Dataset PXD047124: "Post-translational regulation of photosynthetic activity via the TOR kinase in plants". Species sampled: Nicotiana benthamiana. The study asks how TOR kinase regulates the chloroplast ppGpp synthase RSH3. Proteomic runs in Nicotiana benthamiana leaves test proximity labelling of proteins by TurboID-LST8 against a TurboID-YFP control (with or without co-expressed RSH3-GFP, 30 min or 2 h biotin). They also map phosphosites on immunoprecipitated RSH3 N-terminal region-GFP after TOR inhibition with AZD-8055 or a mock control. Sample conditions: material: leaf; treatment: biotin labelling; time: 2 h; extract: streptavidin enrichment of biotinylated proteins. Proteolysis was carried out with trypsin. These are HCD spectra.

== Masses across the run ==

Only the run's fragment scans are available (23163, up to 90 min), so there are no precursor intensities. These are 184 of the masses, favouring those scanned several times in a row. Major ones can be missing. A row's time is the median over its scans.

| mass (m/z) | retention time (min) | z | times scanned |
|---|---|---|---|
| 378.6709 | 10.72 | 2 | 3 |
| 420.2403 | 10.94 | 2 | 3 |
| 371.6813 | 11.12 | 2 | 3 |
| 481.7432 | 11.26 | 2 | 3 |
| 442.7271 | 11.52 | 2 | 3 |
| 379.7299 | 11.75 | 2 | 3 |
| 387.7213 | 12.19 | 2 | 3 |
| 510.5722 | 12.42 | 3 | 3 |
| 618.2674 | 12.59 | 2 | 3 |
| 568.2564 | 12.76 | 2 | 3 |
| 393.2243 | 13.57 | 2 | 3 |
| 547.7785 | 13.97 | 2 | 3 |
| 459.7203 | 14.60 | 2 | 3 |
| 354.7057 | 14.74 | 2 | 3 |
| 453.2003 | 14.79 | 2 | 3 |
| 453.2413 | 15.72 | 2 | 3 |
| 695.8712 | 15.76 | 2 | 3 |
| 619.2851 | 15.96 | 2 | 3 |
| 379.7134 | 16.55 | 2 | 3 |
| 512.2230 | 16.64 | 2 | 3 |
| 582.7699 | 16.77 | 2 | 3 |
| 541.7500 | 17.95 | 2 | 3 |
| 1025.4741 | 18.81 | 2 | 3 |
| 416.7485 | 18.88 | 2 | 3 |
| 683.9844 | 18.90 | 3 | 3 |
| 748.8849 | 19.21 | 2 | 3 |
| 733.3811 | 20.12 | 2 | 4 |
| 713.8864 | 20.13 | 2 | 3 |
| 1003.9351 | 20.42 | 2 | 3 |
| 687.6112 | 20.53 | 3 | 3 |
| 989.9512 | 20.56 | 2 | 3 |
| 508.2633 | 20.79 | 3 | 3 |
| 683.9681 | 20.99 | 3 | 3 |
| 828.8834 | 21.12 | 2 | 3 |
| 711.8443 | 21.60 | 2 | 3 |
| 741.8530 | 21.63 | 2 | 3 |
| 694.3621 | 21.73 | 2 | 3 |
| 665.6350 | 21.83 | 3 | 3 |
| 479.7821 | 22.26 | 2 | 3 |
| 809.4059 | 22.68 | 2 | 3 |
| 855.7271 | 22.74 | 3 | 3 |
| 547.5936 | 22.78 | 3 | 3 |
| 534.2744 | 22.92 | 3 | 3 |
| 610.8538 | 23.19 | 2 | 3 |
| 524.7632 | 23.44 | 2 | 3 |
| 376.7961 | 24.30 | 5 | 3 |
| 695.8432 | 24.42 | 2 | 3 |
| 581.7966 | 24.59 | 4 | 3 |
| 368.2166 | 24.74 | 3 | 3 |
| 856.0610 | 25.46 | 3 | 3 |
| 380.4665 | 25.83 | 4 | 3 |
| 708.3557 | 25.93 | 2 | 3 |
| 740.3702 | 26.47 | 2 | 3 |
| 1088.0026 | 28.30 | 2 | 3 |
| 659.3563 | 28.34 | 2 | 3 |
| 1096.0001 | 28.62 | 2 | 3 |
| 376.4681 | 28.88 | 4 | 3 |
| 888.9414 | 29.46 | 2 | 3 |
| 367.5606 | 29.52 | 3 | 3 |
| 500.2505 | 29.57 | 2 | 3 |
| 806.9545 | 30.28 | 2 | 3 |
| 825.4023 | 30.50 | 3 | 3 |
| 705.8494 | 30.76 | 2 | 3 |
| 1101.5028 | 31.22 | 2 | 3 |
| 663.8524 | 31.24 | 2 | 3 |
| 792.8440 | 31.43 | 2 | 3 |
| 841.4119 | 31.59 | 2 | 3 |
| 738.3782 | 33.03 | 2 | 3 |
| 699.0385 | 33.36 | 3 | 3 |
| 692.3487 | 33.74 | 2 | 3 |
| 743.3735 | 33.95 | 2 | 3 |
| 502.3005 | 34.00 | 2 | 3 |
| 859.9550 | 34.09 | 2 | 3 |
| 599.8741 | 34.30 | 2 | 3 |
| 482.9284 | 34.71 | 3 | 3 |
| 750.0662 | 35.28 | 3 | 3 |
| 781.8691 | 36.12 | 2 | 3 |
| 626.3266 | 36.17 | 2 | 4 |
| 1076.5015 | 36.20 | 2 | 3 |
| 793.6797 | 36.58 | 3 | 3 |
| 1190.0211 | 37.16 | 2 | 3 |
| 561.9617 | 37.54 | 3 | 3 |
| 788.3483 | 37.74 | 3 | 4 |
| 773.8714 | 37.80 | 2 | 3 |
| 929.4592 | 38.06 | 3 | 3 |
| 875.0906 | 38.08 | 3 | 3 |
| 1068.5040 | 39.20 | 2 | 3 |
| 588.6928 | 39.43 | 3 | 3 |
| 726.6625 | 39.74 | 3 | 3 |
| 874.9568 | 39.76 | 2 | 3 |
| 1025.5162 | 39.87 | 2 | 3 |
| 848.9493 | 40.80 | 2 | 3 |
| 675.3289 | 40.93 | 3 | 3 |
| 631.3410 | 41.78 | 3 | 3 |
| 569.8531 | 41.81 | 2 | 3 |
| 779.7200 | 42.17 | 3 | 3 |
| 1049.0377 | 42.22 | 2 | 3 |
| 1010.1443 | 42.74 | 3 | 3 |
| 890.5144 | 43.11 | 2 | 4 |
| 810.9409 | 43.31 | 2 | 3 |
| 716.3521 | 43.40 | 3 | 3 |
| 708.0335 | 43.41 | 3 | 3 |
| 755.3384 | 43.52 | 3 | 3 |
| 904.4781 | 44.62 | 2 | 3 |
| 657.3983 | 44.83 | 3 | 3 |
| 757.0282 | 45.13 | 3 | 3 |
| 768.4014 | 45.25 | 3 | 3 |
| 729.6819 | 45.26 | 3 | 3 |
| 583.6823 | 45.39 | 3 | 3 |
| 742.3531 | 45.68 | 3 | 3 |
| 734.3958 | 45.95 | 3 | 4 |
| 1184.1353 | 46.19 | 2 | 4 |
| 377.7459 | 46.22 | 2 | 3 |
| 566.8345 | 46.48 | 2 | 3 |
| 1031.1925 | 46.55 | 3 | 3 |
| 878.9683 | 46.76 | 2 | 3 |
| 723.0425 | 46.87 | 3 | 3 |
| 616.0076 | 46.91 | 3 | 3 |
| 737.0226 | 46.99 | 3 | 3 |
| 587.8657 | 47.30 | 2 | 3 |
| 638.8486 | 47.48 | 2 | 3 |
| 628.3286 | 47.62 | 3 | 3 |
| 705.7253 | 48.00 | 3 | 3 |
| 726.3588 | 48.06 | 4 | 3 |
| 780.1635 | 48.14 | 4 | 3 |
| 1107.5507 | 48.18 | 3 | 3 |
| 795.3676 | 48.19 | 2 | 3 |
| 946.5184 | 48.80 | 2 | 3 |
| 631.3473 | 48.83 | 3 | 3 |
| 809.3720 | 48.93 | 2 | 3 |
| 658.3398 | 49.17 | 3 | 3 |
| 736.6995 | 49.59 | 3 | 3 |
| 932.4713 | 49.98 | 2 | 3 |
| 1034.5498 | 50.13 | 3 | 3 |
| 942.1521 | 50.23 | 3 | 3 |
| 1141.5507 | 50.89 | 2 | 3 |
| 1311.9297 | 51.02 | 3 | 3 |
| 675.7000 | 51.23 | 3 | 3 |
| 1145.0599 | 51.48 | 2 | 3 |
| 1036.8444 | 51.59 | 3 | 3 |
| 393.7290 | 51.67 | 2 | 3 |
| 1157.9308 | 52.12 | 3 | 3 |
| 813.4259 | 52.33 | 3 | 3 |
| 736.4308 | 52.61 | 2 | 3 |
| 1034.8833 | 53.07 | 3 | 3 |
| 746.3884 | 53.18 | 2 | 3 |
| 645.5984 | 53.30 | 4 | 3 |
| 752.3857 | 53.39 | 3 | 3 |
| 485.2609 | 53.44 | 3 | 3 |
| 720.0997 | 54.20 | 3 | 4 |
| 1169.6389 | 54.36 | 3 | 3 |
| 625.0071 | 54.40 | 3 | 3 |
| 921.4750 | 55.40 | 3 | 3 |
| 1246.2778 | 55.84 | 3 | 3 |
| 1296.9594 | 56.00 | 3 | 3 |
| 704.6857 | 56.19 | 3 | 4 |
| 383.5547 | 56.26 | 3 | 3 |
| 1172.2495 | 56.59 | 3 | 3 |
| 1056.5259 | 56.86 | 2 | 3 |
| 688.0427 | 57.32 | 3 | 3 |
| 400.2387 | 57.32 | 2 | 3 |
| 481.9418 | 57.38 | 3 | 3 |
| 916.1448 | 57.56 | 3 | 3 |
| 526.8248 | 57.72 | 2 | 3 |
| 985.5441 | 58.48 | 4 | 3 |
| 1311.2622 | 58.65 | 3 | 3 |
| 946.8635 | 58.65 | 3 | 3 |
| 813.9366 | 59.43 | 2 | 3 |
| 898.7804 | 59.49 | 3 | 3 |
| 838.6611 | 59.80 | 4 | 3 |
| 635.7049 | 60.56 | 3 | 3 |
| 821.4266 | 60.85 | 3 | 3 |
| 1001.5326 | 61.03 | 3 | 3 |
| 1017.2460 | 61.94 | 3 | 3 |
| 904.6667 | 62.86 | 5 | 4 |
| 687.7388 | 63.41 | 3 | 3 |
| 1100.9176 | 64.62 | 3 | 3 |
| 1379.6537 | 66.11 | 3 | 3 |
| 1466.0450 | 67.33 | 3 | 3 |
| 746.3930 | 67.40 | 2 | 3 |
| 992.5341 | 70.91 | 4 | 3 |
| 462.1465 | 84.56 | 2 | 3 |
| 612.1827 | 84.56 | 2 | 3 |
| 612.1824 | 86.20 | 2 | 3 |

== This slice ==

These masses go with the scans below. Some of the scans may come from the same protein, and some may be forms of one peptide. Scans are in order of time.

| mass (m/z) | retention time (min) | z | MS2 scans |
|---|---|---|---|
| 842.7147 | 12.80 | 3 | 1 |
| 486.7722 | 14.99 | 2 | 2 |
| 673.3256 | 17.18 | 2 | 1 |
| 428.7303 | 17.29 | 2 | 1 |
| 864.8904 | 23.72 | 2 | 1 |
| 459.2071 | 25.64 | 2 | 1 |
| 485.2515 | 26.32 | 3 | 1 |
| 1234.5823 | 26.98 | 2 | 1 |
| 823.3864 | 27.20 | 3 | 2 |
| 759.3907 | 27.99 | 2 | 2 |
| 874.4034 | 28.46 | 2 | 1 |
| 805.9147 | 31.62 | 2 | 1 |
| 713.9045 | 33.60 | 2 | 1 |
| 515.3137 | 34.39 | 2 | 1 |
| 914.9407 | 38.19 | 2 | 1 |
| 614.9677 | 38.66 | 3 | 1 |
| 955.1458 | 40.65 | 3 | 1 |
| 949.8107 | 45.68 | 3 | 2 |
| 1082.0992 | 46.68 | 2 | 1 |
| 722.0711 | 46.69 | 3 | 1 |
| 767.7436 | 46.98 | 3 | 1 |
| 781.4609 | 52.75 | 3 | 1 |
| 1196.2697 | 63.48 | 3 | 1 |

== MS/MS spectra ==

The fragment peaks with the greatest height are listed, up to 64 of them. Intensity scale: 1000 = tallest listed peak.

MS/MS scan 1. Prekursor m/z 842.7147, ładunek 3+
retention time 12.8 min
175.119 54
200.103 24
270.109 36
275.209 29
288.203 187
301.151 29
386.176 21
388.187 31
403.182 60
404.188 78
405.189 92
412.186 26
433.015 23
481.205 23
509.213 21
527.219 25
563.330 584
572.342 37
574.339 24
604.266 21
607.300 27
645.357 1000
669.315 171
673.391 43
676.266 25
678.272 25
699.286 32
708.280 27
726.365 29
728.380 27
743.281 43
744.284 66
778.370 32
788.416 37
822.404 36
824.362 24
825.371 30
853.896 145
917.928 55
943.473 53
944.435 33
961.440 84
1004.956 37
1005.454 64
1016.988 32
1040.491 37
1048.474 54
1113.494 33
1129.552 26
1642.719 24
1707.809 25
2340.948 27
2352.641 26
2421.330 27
Assigned peaks: 275.209 (y2), 572.342 (y5), 673.391 (y6), 788.416 (y7), 853.896 (y16^2+), 917.928 (y18^2+), 961.440 (y19^2+), 1004.956 (y20^2+), 1048.474 (y21^2+), 200.103 (b3), 301.151 (b4), 604.266 (b7), 412.186 (b5-H2O), 1005.454 (y20^2+ 13C)
Likeliest peptide: AAGTESSSGAPSSGESM(ox)QVDTPAEKK with an M+1 precursor [fairly confident, 85%]; or anything else [doubtful, 15%]

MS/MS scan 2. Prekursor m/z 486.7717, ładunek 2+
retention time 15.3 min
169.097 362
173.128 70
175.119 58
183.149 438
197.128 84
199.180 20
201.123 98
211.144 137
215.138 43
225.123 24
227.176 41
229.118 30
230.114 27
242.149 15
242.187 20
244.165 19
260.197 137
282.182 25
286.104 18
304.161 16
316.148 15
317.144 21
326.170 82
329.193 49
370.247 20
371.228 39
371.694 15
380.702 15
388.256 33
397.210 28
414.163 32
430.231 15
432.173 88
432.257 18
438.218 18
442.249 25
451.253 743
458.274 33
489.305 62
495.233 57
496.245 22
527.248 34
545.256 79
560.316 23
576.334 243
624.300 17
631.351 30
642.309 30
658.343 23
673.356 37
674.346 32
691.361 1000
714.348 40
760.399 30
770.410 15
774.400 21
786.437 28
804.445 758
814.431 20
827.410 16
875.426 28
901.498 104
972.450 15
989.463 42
Assigned peaks: 260.197 (y2), 388.256 (y3), 489.305 (y4), 576.334 (y5), 691.361 (y6), 804.445 (y7), 901.498 (y8), 451.253 (y8^2+), 169.097 (b2), 282.182 (b3), 397.210 (b4), 242.187 (y2-H2O), 370.247 (y3-H2O), 371.228 (y3-NH3), 673.356 (y6-H2O), 786.437 (y7-H2O), 442.249 (y8-H2O^2+), 183.149 (internal PI-CO), 201.123 (internal ID-CO), 211.144 (internal PI), 229.118 (internal ID), 230.114 (internal TQ), 242.149 (internal QL), 316.148 (internal IDS), 317.144 (internal STQ), 326.170 (internal PID), 430.231 (internal STQL), 432.173 (internal DSTQ), 642.309 (internal PIDSTQ)
Likeliest peptide: APIDSTQLK [confident, 99%]

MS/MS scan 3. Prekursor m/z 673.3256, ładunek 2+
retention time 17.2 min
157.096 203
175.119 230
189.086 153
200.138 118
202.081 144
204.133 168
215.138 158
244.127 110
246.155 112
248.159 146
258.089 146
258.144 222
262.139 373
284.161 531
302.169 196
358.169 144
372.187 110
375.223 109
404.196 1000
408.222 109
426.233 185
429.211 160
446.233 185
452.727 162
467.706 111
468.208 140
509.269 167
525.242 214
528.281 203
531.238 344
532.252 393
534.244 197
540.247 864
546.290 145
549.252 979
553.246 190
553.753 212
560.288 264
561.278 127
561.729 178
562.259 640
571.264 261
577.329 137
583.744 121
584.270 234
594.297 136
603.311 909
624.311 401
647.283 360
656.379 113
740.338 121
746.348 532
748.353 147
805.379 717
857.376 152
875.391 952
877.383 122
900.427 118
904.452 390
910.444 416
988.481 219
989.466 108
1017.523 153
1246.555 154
Assigned peaks: 404.196 (y3), 532.252 (y5), 647.283 (y6), 746.348 (y7), 875.391 (y8), 988.481 (y9), 1246.555 (y12), 157.096 (b2), 244.127 (b3), 358.169 (b4), 857.376 (y8-H2O), 372.187 (internal GSNI)
Likeliest peptide: VGSNIEVDGAPC(cam)K [confident, 99%]

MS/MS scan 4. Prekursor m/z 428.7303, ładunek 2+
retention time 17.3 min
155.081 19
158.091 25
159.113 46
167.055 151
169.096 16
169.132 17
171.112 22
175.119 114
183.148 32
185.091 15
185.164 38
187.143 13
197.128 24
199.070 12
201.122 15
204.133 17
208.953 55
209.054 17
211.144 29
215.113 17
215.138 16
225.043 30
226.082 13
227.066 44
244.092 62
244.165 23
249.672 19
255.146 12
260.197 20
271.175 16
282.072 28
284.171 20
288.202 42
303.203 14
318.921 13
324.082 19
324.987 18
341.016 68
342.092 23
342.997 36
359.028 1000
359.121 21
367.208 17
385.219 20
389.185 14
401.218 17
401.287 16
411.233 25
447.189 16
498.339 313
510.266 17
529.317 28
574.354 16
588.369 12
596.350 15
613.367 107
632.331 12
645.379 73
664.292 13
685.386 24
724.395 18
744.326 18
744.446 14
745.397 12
Assigned peaks: 175.119 (y1), 288.202 (y2), 401.287 (y3), 498.339 (y4), 249.672 (y4^2+), 613.367 (y5), 244.092 (b2), 359.121 (b3), 158.091 (y1-NH3), 271.175 (y2-NH3), 724.395 (y6-NH3), 226.082 (b2-H2O), 227.066 (b2-NH3), 342.092 (b3-NH3)
Likeliest peptide: DQDPILR [confident, 99%]

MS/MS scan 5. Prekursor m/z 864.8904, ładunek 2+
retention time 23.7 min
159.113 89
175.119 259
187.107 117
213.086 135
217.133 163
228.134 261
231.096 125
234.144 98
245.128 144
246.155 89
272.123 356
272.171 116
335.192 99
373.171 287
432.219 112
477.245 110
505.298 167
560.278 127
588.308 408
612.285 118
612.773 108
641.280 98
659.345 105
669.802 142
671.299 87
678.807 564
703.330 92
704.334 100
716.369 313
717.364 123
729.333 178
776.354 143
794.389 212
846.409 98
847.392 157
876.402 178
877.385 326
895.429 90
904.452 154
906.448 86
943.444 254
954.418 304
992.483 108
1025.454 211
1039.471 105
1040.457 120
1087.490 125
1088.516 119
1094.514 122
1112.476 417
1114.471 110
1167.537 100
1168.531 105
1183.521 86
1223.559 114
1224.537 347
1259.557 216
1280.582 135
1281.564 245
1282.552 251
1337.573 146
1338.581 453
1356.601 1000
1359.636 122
Assigned peaks: 234.144 (y2), 335.192 (y3), 505.298 (y5), 794.389 (y8), 954.418 (y9), 1025.454 (y10), 1112.476 (y11), 1259.557 (y12), 1356.601 (y13), 678.807 (y13^2+), 729.333 (y14^2+), 272.123 (b3), 373.171 (b4), 1338.581 (y13-H2O), 669.802 (y13-H2O^2+)
Likeliest peptide: AAETPFSAC(cam)SSDGLTSK [confident, 99%]

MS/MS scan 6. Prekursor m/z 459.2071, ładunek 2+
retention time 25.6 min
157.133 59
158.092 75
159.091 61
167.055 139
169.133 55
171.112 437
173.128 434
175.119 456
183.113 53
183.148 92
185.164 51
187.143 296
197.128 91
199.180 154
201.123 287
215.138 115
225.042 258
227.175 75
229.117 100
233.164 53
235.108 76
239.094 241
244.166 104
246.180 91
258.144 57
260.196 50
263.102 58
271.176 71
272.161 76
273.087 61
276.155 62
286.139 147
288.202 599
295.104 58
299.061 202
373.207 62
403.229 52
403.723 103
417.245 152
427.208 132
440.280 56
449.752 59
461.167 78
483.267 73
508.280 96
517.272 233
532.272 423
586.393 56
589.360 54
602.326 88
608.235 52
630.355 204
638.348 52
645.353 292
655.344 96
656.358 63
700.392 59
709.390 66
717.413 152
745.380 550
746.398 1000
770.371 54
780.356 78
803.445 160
Assigned peaks: 246.180 (y2), 508.280 (y4), 655.344 (y5), 770.371 (y6), 461.167 (b4-CH4SO), 608.235 (b5-CH4SO), 427.208 (p-CH4SO^2+)
Likeliest peptide: M(ox)DFDFVK [fairly confident, 90%]

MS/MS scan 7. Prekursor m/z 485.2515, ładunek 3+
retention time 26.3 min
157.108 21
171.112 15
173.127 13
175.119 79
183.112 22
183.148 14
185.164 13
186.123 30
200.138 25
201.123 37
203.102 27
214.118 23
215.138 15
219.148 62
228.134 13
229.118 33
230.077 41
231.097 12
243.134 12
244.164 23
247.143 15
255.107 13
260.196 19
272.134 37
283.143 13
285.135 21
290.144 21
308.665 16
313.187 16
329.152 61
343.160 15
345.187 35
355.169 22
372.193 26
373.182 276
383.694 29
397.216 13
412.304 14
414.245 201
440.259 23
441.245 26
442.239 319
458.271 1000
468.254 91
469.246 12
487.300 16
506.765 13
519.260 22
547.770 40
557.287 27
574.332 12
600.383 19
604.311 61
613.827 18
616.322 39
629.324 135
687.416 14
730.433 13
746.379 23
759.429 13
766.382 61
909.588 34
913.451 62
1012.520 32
Assigned peaks: 175.119 (y1), 290.144 (y2), 629.324 (y5), 766.382 (y6), 383.694 (y6^2+), 913.451 (y7), 1012.520 (y8), 506.765 (y8^2+), 229.118 (b2), 343.160 (b3), 157.108 (y1-H2O), 272.134 (y2-H2O), 604.311 (y10-H2O^2+), 201.123 (a2)
Likeliest peptide: IDNVVFHPIEDR [confident, 99%]

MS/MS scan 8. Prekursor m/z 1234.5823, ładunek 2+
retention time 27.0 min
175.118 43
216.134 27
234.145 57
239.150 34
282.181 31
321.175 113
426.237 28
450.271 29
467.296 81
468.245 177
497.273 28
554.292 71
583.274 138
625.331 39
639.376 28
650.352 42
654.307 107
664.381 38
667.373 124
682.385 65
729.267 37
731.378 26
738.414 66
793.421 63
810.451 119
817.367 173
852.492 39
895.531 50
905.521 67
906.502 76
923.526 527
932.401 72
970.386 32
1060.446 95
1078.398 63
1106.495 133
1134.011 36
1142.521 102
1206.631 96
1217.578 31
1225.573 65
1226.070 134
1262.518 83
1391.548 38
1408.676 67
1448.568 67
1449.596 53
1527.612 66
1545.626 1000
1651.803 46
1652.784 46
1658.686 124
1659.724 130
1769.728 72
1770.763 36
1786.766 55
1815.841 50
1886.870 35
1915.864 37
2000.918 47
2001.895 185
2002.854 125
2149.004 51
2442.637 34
Assigned peaks: 234.145 (y2), 321.175 (y3), 468.245 (y4), 583.274 (y5), 654.307 (y6), 817.367 (y7), 932.401 (y8), 1060.446 (y9), 1262.518 (y11), 1391.548 (y12), 1448.568 (y13), 1545.626 (y14), 1658.686 (y15), 1786.766 (y16), 2001.895 (y18), 1106.495 (y20^2+), 467.296 (b5), 682.385 (b7), 810.451 (b8), 923.526 (b9), 1206.631 (b12), 1408.676 (b14), 1651.803 (b16), 2000.918 (b19), 216.134 (y2-H2O), 1527.612 (y14-H2O), 1769.728 (y16-NH3), 239.150 (b3-H2O), 450.271 (b5-NH3), 664.381 (b7-H2O), 793.421 (b8-NH3), 905.521 (b9-H2O), 906.502 (b9-NH3), 895.531 (a9), 1225.573 (p-H2O^2+), 1226.070 (p-NH3^2+), 282.181 (internal API), 554.292 (internal PISQQ), 667.373 (internal PISQQL)
Likeliest peptide: GKAPISQQLPGESDQDYADFSSK [confident, 99%]

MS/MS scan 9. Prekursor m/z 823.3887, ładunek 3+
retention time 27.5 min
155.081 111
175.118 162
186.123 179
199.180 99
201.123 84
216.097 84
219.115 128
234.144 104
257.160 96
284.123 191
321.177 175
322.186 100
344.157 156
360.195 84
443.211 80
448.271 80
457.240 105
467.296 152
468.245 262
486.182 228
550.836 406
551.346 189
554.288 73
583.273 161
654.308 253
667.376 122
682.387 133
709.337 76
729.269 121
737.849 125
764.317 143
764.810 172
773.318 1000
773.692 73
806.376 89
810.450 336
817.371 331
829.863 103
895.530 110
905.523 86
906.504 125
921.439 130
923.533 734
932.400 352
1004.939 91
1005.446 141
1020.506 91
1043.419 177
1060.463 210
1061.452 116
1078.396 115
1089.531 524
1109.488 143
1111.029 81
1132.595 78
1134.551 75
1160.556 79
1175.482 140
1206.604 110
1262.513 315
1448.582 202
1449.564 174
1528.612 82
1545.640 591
The same neutral mass as scan 8, in a different charge state. The peaks in common include scan 8's y5, y6, y7, y8, y9, y11, y13 and y14.
Assigned peaks: 234.144 (y2), 321.177 (y3), 468.245 (y4), 583.273 (y5), 654.308 (y6), 817.371 (y7), 932.400 (y8), 1060.463 (y9), 1175.482 (y10), 1262.513 (y11), 1448.582 (y13), 1545.640 (y14), 773.318 (y14^2+), 829.863 (y15^2+), 186.123 (b2), 257.160 (b3), 467.296 (b5), 682.387 (b7), 810.450 (b8), 923.533 (b9), 1043.419 (y9-NH3), 1528.612 (y14-NH3), 764.317 (y14-H2O^2+), 764.810 (y14-NH3^2+), 905.523 (b9-H2O), 906.504 (b9-NH3), 1109.488 (b21-NH3^2+), 895.530 (a9), 155.081 (internal PG), 201.123 (internal IS), 216.097 (internal SQ), 284.123 (internal PGE), 344.157 (internal SQQ), 457.240 (internal ISQQ), 486.182 (internal PGESD), 667.376 (internal PISQQL)
Likeliest peptide: GKAPISQQLPGESDQDYADFSSK [confident, 99%]

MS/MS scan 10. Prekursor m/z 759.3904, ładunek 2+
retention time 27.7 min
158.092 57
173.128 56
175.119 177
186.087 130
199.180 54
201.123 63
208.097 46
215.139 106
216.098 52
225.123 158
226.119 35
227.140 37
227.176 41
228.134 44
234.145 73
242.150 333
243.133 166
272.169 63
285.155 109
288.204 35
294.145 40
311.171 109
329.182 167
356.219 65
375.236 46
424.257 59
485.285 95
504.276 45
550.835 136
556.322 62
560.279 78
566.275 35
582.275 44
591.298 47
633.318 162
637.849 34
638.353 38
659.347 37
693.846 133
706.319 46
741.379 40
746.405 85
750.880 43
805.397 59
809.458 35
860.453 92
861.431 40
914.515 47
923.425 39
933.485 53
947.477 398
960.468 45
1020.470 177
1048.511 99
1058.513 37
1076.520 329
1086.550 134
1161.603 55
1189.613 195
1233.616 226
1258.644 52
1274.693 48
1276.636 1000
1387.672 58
Assigned peaks: 175.119 (y1), 375.236 (y3), 504.276 (y4), 633.318 (y5), 746.405 (y6), 860.453 (y7), 947.477 (y8), 1076.520 (y9), 1189.613 (y10), 1276.636 (y11), 242.150 (b2), 329.182 (b3), 158.092 (y1-NH3), 1058.513 (y9-H2O), 1387.672 (y12-NH3), 693.846 (y12-H2O^2+), 225.123 (b2-NH3), 311.171 (b3-H2O), 424.257 (b4-H2O), 750.880 (p-NH3^2+), 173.128 (internal SL-CO), 201.123 (internal SL), 215.139 (internal LE-CO), 216.098 (internal QS), 228.134 (internal NI), 243.133 (internal LE)
Likeliest peptide: IQSLESNIEETVR [confident, 99%]

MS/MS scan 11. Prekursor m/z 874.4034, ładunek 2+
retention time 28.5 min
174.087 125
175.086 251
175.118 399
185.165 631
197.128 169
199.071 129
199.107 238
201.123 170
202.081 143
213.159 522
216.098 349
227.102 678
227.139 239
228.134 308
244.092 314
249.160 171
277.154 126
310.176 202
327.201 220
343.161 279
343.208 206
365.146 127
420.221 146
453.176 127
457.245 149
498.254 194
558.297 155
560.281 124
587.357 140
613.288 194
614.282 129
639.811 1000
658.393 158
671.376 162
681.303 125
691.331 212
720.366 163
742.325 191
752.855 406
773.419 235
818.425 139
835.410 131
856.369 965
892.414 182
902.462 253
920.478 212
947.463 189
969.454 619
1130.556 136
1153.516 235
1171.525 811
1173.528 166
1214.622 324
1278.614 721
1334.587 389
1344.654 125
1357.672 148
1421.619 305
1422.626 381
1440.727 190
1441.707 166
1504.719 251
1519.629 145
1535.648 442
Assigned peaks: 175.118 (y1), 343.208 (y3), 457.245 (y4), 558.297 (y5), 671.376 (y6), 818.425 (y7), 947.463 (y8), 1278.614 (y11), 639.811 (y11^2+), 1504.719 (y13), 752.855 (y13^2+), 244.092 (b2), 1214.622 (y11-CH4SO), 216.098 (a2)
Likeliest peptide: NEPEPSFEM(ox)LTNPAR [confident, 99%]

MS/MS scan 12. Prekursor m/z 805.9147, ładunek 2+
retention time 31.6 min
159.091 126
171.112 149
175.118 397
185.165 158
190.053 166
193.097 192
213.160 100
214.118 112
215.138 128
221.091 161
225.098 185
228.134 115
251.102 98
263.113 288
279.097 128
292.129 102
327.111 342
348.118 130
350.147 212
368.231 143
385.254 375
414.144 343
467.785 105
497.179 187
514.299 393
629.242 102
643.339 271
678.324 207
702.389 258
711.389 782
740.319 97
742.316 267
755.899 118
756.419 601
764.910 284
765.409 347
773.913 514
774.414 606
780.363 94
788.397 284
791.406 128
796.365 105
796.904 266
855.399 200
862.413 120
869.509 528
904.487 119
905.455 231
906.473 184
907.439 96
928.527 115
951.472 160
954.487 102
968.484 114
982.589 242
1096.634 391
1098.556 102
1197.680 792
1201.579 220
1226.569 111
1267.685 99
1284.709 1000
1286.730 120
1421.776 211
Assigned peaks: 175.118 (y1), 385.254 (y3), 514.299 (y4), 643.339 (y5), 756.419 (y6), 869.509 (y7), 982.589 (y8), 1096.634 (y9), 1197.680 (y10), 1284.709 (y11), 1421.776 (y12), 711.389 (y12^2+), 190.053 (b1), 327.111 (b2), 414.144 (b3), 742.316 (b6), 855.399 (b7), 968.484 (b8), 1226.569 (b10), 368.231 (y3-NH3), 1267.685 (y11-NH3), 702.389 (y12-H2O^2+), 263.113 (b2-CH4SO), 350.147 (b3-CH4SO), 497.179 (b4-H2O), 791.406 (b7-CH4SO), 904.487 (b8-CH4SO), 773.913 (p-CH4SO^2+), 796.904 (p-H2O^2+), 225.098 (internal HS), 228.134 (internal NL), 774.414 (p-CH4SO^2+ 13C)
Likeliest peptide: (ac)-M(ox)HSTNLLLEEPIR [confident, 99%]

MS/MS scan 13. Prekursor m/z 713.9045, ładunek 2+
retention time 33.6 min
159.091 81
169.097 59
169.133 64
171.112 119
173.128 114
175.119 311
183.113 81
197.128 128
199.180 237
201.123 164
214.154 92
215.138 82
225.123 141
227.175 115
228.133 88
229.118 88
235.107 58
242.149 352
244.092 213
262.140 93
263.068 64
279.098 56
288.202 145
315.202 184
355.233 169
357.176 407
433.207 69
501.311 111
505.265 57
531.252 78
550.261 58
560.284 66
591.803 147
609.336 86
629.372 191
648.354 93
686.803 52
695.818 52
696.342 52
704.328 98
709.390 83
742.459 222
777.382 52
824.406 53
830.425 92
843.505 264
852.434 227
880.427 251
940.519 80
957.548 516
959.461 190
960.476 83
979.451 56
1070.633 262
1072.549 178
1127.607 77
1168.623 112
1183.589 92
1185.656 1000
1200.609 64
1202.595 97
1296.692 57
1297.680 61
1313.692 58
Assigned peaks: 175.119 (y1), 288.202 (y2), 501.311 (y4), 629.372 (y5), 742.459 (y6), 843.505 (y7), 957.548 (y8), 1070.633 (y9), 1185.656 (y10), 242.149 (b2), 357.176 (b3), 940.519 (y8-NH3), 1168.623 (y10-NH3), 1296.692 (y11-NH3), 648.354 (y11-H2O^2+), 225.123 (b2-NH3), 214.154 (a2), 197.128 (internal TL-H2O), 201.123 (internal DL-CO), 215.138 (internal TL), 228.133 (internal LN), 229.118 (internal DL), 244.092 (internal QD)
Likeliest peptide: IQDLNTLQNVLR [confident, 99%]

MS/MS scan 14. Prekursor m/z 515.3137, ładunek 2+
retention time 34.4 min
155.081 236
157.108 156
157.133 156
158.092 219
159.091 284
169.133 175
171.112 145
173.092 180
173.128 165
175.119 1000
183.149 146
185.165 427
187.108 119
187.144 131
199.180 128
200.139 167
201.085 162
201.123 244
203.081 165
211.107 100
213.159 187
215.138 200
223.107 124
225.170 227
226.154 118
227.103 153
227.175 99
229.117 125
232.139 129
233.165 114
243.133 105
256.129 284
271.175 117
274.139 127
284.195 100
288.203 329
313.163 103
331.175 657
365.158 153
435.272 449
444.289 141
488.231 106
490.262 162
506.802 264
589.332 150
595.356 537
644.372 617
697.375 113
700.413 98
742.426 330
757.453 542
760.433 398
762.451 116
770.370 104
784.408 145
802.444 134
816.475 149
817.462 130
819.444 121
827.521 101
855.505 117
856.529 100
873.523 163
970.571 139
Assigned peaks: 175.119 (y1), 288.203 (y2), 435.272 (y3), 760.433 (y6), 873.523 (y7), 595.356 (b5), 742.426 (b6), 855.505 (b7), 157.108 (y1-H2O), 158.092 (y1-NH3), 271.175 (y2-NH3), 506.802 (p-NH3^2+)
Likeliest peptide: RIPLDFLR [confident, 99%]

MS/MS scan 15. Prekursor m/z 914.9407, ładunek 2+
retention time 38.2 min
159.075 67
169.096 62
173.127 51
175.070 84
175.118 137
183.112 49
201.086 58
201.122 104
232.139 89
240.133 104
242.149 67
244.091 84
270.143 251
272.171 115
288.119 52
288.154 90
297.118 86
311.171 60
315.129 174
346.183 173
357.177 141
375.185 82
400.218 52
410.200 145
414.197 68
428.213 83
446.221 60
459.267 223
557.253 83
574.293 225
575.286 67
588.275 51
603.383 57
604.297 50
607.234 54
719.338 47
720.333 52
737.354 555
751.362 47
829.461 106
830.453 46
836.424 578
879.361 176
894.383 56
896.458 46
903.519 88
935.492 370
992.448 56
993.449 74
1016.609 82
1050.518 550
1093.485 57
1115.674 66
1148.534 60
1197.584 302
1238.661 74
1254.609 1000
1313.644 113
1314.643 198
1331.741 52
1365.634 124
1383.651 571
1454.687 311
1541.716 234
Assigned peaks: 175.118 (y1), 232.139 (y2), 346.183 (y3), 459.267 (y4), 574.293 (y5), 737.354 (y6), 836.424 (y7), 935.492 (y8), 1050.518 (y9), 1197.584 (y10), 1254.609 (y11), 1383.651 (y12), 1454.687 (y13), 1541.716 (y14), 175.070 (b2), 288.154 (b3), 375.185 (b4), 446.221 (b5), 894.383 (b9), 993.449 (b10), 719.338 (y6-H2O), 720.333 (y6-NH3), 1365.634 (y12-H2O), 270.143 (b3-H2O), 357.177 (b4-H2O), 428.213 (b5-H2O), 557.253 (b6-H2O), 159.075 (internal SA), 173.127 (internal SL-CO), 183.112 (internal SL-H2O), 201.086 (internal AE), 201.122 (internal SL), 288.119 (internal SAE)
Likeliest peptide: SSLSAEGFDVVYDINGR [confident, 99%]

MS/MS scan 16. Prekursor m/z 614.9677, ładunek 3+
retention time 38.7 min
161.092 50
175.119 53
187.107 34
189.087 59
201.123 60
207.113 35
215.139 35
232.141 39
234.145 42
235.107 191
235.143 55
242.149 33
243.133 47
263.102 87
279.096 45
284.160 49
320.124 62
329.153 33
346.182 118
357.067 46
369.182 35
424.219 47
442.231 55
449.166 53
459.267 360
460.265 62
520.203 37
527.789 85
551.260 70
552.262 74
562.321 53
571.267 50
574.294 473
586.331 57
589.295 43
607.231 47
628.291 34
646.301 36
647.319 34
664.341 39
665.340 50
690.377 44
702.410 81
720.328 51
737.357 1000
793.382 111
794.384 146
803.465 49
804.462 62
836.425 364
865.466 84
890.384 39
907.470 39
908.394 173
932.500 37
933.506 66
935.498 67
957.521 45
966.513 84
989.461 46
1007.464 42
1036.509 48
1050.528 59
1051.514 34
Assigned peaks: no assignments
Likeliest peptide: no confident match

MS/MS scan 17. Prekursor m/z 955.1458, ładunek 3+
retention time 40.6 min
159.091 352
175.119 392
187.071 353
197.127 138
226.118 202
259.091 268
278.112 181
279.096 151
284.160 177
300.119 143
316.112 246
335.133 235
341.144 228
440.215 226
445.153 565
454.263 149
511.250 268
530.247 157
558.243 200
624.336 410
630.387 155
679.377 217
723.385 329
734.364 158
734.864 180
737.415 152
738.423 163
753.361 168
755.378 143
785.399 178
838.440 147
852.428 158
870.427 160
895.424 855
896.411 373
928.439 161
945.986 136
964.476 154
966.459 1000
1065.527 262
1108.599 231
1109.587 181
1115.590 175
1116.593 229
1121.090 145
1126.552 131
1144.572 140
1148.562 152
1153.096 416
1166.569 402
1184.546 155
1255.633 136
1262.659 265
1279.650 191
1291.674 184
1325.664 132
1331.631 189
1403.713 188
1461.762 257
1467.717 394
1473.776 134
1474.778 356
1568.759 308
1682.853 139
Assigned peaks: 175.119 (y1), 1108.599 (y10), 1255.633 (y11), 1467.717 (y13), 734.364 (y13^2+), 1568.759 (y14), 1153.096 (y22^2+), 187.071 (b2), 316.112 (b3), 445.153 (b4), 558.243 (b5), 1403.713 (y13-CH4SO), 1121.090 (y22-CH4SO^2+), 1144.572 (y22-NH3^2+), 530.247 (a5), 341.144 (internal PDGA), 440.215 (internal PDGAV), 511.250 (internal PDGAVA), 734.864 (y13^2+ 13C)
Likeliest peptide: GEEEIPDGAVALITPDM(ox)PDVLSHVSVR with an M+1 precursor [fairly confident, 90%]

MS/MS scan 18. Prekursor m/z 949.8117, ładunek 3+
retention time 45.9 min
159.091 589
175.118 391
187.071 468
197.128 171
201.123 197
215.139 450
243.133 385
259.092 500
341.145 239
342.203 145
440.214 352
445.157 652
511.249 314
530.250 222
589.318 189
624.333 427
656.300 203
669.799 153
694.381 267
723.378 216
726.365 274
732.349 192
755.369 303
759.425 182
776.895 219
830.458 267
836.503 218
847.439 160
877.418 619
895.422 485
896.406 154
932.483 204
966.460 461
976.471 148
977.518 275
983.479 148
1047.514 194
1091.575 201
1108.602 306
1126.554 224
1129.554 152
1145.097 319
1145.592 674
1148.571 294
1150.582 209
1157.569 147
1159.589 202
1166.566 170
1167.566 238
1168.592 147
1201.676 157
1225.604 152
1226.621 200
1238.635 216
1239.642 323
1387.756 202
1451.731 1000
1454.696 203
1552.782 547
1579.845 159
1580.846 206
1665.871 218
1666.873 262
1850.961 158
Assigned peaks: 175.118 (y1), 1108.602 (y10), 1239.642 (y11), 1451.731 (y13), 726.365 (y13^2+), 1552.782 (y14), 776.895 (y14^2+), 1665.871 (y15), 1145.097 (y22^2+), 187.071 (b2), 445.157 (b4), 1091.575 (y10-NH3), 341.145 (internal PDGA), 440.214 (internal PDGAV), 511.249 (internal PDGAVA), 1145.592 (y22^2+ 13C), 1666.873 (y15 13C)
Likeliest peptide: GEEEIPDGAVALITPDMPDVLSHVSVR with an M+1 precursor [fairly confident, 90%]

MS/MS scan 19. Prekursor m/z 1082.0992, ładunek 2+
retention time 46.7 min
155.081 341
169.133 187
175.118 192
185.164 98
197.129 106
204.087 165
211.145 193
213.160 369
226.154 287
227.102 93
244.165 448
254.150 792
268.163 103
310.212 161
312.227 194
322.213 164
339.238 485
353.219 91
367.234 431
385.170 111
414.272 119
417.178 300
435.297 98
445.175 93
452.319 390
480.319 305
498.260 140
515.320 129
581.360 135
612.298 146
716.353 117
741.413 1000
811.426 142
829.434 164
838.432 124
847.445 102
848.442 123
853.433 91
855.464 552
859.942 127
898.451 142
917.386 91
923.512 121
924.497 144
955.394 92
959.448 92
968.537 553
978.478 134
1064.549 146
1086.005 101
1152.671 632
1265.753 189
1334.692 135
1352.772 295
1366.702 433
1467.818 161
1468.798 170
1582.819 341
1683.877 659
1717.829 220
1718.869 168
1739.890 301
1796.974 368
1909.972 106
Assigned peaks: 244.165 (y2), 414.272 (y4), 515.320 (y5), 741.413 (y7), 855.464 (y8), 968.537 (y9), 1152.671 (y11), 1265.753 (y12), 1352.772 (y13), 1467.818 (y14), 1582.819 (y15), 1683.877 (y16), 1796.974 (y17), 155.081 (b2), 254.150 (b3), 367.234 (b4), 480.319 (b5), 581.360 (b6), 811.426 (b8), 898.451 (b9), 339.238 (y3-H2O), 838.432 (y8-NH3), 1064.549 (b11-H2O), 226.154 (a3), 452.319 (a5), 169.133 (internal PV-CO), 185.164 (internal VL-CO), 197.129 (internal PV), 211.145 (internal LP), 213.160 (internal VL), 227.102 (internal PE), 268.163 (internal GLP), 310.212 (internal PVL), 385.170 (internal PETG)
Likeliest peptide: GPVLLTDDSLALLNPETGLPK [confident, 99%]

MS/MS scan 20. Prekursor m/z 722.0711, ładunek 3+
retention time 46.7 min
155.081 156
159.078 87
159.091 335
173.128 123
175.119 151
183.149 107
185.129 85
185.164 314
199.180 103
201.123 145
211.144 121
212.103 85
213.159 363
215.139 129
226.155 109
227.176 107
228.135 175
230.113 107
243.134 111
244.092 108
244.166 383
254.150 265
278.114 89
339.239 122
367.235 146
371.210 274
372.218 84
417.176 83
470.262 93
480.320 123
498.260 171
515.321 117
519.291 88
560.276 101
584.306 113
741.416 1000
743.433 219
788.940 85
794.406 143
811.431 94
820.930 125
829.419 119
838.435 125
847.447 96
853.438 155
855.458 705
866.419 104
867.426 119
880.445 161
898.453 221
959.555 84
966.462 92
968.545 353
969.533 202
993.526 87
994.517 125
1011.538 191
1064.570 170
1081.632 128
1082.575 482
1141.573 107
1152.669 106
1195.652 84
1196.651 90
Assigned peaks: 244.166 (y2), 515.321 (y5), 741.416 (y7), 371.210 (y7^2+), 855.458 (y8), 968.545 (y9), 1081.632 (y10), 1152.669 (y11), 155.081 (b2), 254.150 (b3), 367.235 (b4), 480.320 (b5), 898.453 (b9), 1011.538 (b10), 1082.575 (b11), 1195.652 (b12), 339.239 (y3-H2O), 838.435 (y8-NH3), 880.445 (b9-H2O), 993.526 (b10-H2O), 1064.570 (b11-H2O), 226.155 (a3), 159.078 (internal TG), 173.128 (internal SL-CO), 183.149 (internal LP-CO), 185.129 (internal LA), 185.164 (internal VL-CO), 199.180 (internal LL-CO), 201.123 (internal SL), 211.144 (internal LP), 212.103 (internal NP), 213.159 (internal VL), 215.139 (internal LT), 227.176 (internal LL), 228.135 (internal LN), 498.260 (internal PETGL), 1196.651 (b12 13C)
Likeliest peptide: GPVLLTDDSLALLNPETGLPK with an M+1 precursor [confident, 99%]

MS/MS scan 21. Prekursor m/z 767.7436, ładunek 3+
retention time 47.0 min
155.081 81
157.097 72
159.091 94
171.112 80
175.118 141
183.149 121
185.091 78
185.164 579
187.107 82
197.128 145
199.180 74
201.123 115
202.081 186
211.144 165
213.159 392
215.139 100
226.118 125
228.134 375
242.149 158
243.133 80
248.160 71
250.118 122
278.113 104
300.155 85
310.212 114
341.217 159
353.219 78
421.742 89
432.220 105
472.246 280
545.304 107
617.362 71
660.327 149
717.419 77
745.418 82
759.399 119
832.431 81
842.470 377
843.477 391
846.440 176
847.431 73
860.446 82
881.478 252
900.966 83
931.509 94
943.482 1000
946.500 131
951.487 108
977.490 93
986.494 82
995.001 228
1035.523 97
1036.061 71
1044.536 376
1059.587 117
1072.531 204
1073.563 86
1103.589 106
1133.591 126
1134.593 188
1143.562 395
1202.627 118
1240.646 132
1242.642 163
Assigned peaks: 175.118 (y1), 545.304 (y4), 660.327 (y5), 759.399 (y6), 846.440 (y7), 943.482 (y8), 472.246 (y8^2+), 1072.531 (y9), 1143.562 (y10), 1242.642 (y11), 202.081 (b2), 946.500 (b9), 1059.587 (b10), 931.509 (y17-H2O^2+), 242.149 (internal GLA), 300.155 (internal VAE), 341.217 (internal VLQ)
Likeliest peptide: SNYGLAVLQLVAEPSVDEQIR [confident, 99%]

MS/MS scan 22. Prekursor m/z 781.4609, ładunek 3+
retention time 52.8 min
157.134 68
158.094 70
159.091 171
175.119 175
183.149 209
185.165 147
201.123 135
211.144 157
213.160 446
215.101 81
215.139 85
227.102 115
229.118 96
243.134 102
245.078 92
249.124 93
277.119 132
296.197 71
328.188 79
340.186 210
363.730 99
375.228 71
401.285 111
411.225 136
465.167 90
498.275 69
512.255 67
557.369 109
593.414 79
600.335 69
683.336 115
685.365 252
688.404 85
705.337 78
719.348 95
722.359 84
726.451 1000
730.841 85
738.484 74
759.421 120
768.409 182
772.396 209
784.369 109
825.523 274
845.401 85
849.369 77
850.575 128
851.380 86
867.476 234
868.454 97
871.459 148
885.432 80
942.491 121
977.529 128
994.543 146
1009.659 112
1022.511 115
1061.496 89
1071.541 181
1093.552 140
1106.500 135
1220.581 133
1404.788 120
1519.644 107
Assigned peaks: 175.119 (y1), 401.285 (y3), 726.451 (y6), 363.730 (y6^2+), 825.523 (y7), 1009.659 (y9), 213.160 (b2), 593.414 (b6), 994.543 (b10), 1404.788 (b14), 158.094 (y1-NH3), 977.529 (b10-NH3), 185.165 (a2), 340.186 (internal EPI), 411.225 (internal PIEA)
Likeliest peptide: VLVPIANGTEPIEAIVPIDILR [fairly confident, 90%]

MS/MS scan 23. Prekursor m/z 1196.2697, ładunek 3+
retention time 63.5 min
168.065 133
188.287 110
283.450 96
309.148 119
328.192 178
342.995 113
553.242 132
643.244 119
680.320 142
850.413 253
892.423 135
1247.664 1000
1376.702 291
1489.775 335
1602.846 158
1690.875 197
Assigned peaks: 1247.664 (y11), 1376.702 (y12), 1489.775 (y13), 1602.846 (y14), 680.320 (b7), 850.413 (b9)
Likeliest peptide: YGAAM(ox)AVGISC(cam)AGTGLSEAISLLEPLTSDVVDFVR with an M+1 precursor [tentative, 60%]; or anything else [tentative, 40%]

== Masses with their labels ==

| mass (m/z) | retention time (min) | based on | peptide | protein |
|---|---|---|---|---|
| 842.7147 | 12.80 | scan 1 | AAGTESSSGAPSSGESM(ox)QVDTPAEKK with an M+1 precursor | 26S proteasome non-ATPase regulatory subunit 1 homolog (A0A1U7VI00) |
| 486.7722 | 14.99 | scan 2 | APIDSTQLK | Triose phosphate/phosphate translocator, chloroplastic (A0A1U7YN51) |
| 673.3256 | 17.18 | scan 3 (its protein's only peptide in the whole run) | VGSNIEVDGAPC(cam)K | Uncharacterized protein LOC104247352 (A0A1U7YS38) (rests on one peptide) |
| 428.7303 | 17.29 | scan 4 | DQDPILR | 26S proteasome non-ATPase regulatory subunit 1 homolog (A0A1U7VI00) |
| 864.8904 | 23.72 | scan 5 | AAETPFSAC(cam)SSDGLTSK | alpha-glucan, water dikinase (A0A1U7W5M0) |
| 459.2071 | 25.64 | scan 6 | M(ox)DFDFVK | Chloroplast stem-loop binding protein of 41 kDa b, chloroplastic (A0A1S3Z334) |
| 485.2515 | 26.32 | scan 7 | IDNVVFHPIEDR | Acyl-CoA dehydrogenase family member 10 (A0A1U7VH76) |
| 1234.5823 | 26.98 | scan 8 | GKAPISQQLPGESDQDYADFSSK | Chloroplast stem-loop binding protein of 41 kDa b, chloroplastic (A0A1S3Z334) |
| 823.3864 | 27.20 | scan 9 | GKAPISQQLPGESDQDYADFSSK | Chloroplast stem-loop binding protein of 41 kDa b, chloroplastic (A0A1S3Z334) |
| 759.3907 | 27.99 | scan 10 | IQSLESNIEETVR | Coiled-coil domain-containing protein 18 isoform X1 (A0A1S3Z4F9) |
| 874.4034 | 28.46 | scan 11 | NEPEPSFEM(ox)LTNPAR | 26S proteasome non-ATPase regulatory subunit 1 homolog (A0A1U7VI00) |
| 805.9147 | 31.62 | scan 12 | (ac)-M(ox)HSTNLLLEEPIR | Pyruvate kinase (A0A1U7X4P6) |
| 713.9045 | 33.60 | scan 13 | IQDLNTLQNVLR | Sucrose synthase (A0A1U7XSQ6) |
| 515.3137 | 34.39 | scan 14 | RIPLDFLR | N-alpha-acetyltransferase 15, NatA auxiliary subunit-like isoform X1 (A0A1U7WKB3) |
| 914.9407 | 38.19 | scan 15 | SSLSAEGFDVVYDINGR | Chloroplast stem-loop binding protein of 41 kDa b, chloroplastic (A0A1S3Z334) |
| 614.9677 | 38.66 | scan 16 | no label | - |
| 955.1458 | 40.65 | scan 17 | GEEEIPDGAVALITPDM(ox)PDVLSHVSVR with an M+1 precursor | alpha-glucan, water dikinase (A0A1U7W5M0) |
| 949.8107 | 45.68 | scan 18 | GEEEIPDGAVALITPDMPDVLSHVSVR with an M+1 precursor | alpha-glucan, water dikinase (A0A1U7W5M0) |
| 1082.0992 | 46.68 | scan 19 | GPVLLTDDSLALLNPETGLPK | NbMVD1a |
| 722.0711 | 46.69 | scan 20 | GPVLLTDDSLALLNPETGLPK with an M+1 precursor | NbMVD1a |
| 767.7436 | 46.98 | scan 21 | SNYGLAVLQLVAEPSVDEQIR | Exportin-2 (A0A1S3YR11) |
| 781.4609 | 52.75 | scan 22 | VLVPIANGTEPIEAIVPIDILR | Protein DJ-1 homolog B-like (A0A1U7VC80) |
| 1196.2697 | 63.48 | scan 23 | YGAAM(ox)AVGISC(cam)AGTGLSEAISLLEPLTSDVVDFVR with an M+1 precursor (uncertain) | 26S proteasome non-ATPase regulatory subunit 1 homolog (A0A1U7VI00), if the peptide is right |

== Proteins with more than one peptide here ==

- Scans 1, 4 and 11: 3 peptides of 26S proteasome non-ATPase regulatory subunit 1 homolog (LOC104216223, A0A1U7VI00, Nicotiana sylvestris). These scans cover residues 589-595 and 872-912 of its 996 residues. Scan 23 may belong here too.
- Scans 5, 17 and 18: 2 peptides of alpha-glucan, water dikinase (LOC104225269, A0A1U7W5M0, Nicotiana sylvestris). These scans cover residues 487-503 and 1079-1105 of its 1496 residues.
- Scans 6, 8, 9 and 15: 3 peptides of Chloroplast stem-loop binding protein of 41 kDa b, chloroplastic (LOC107782473, A0A1S3Z334, Nicotiana tabacum). These scans cover residues 86-108 and 117-140 of its 374 residues.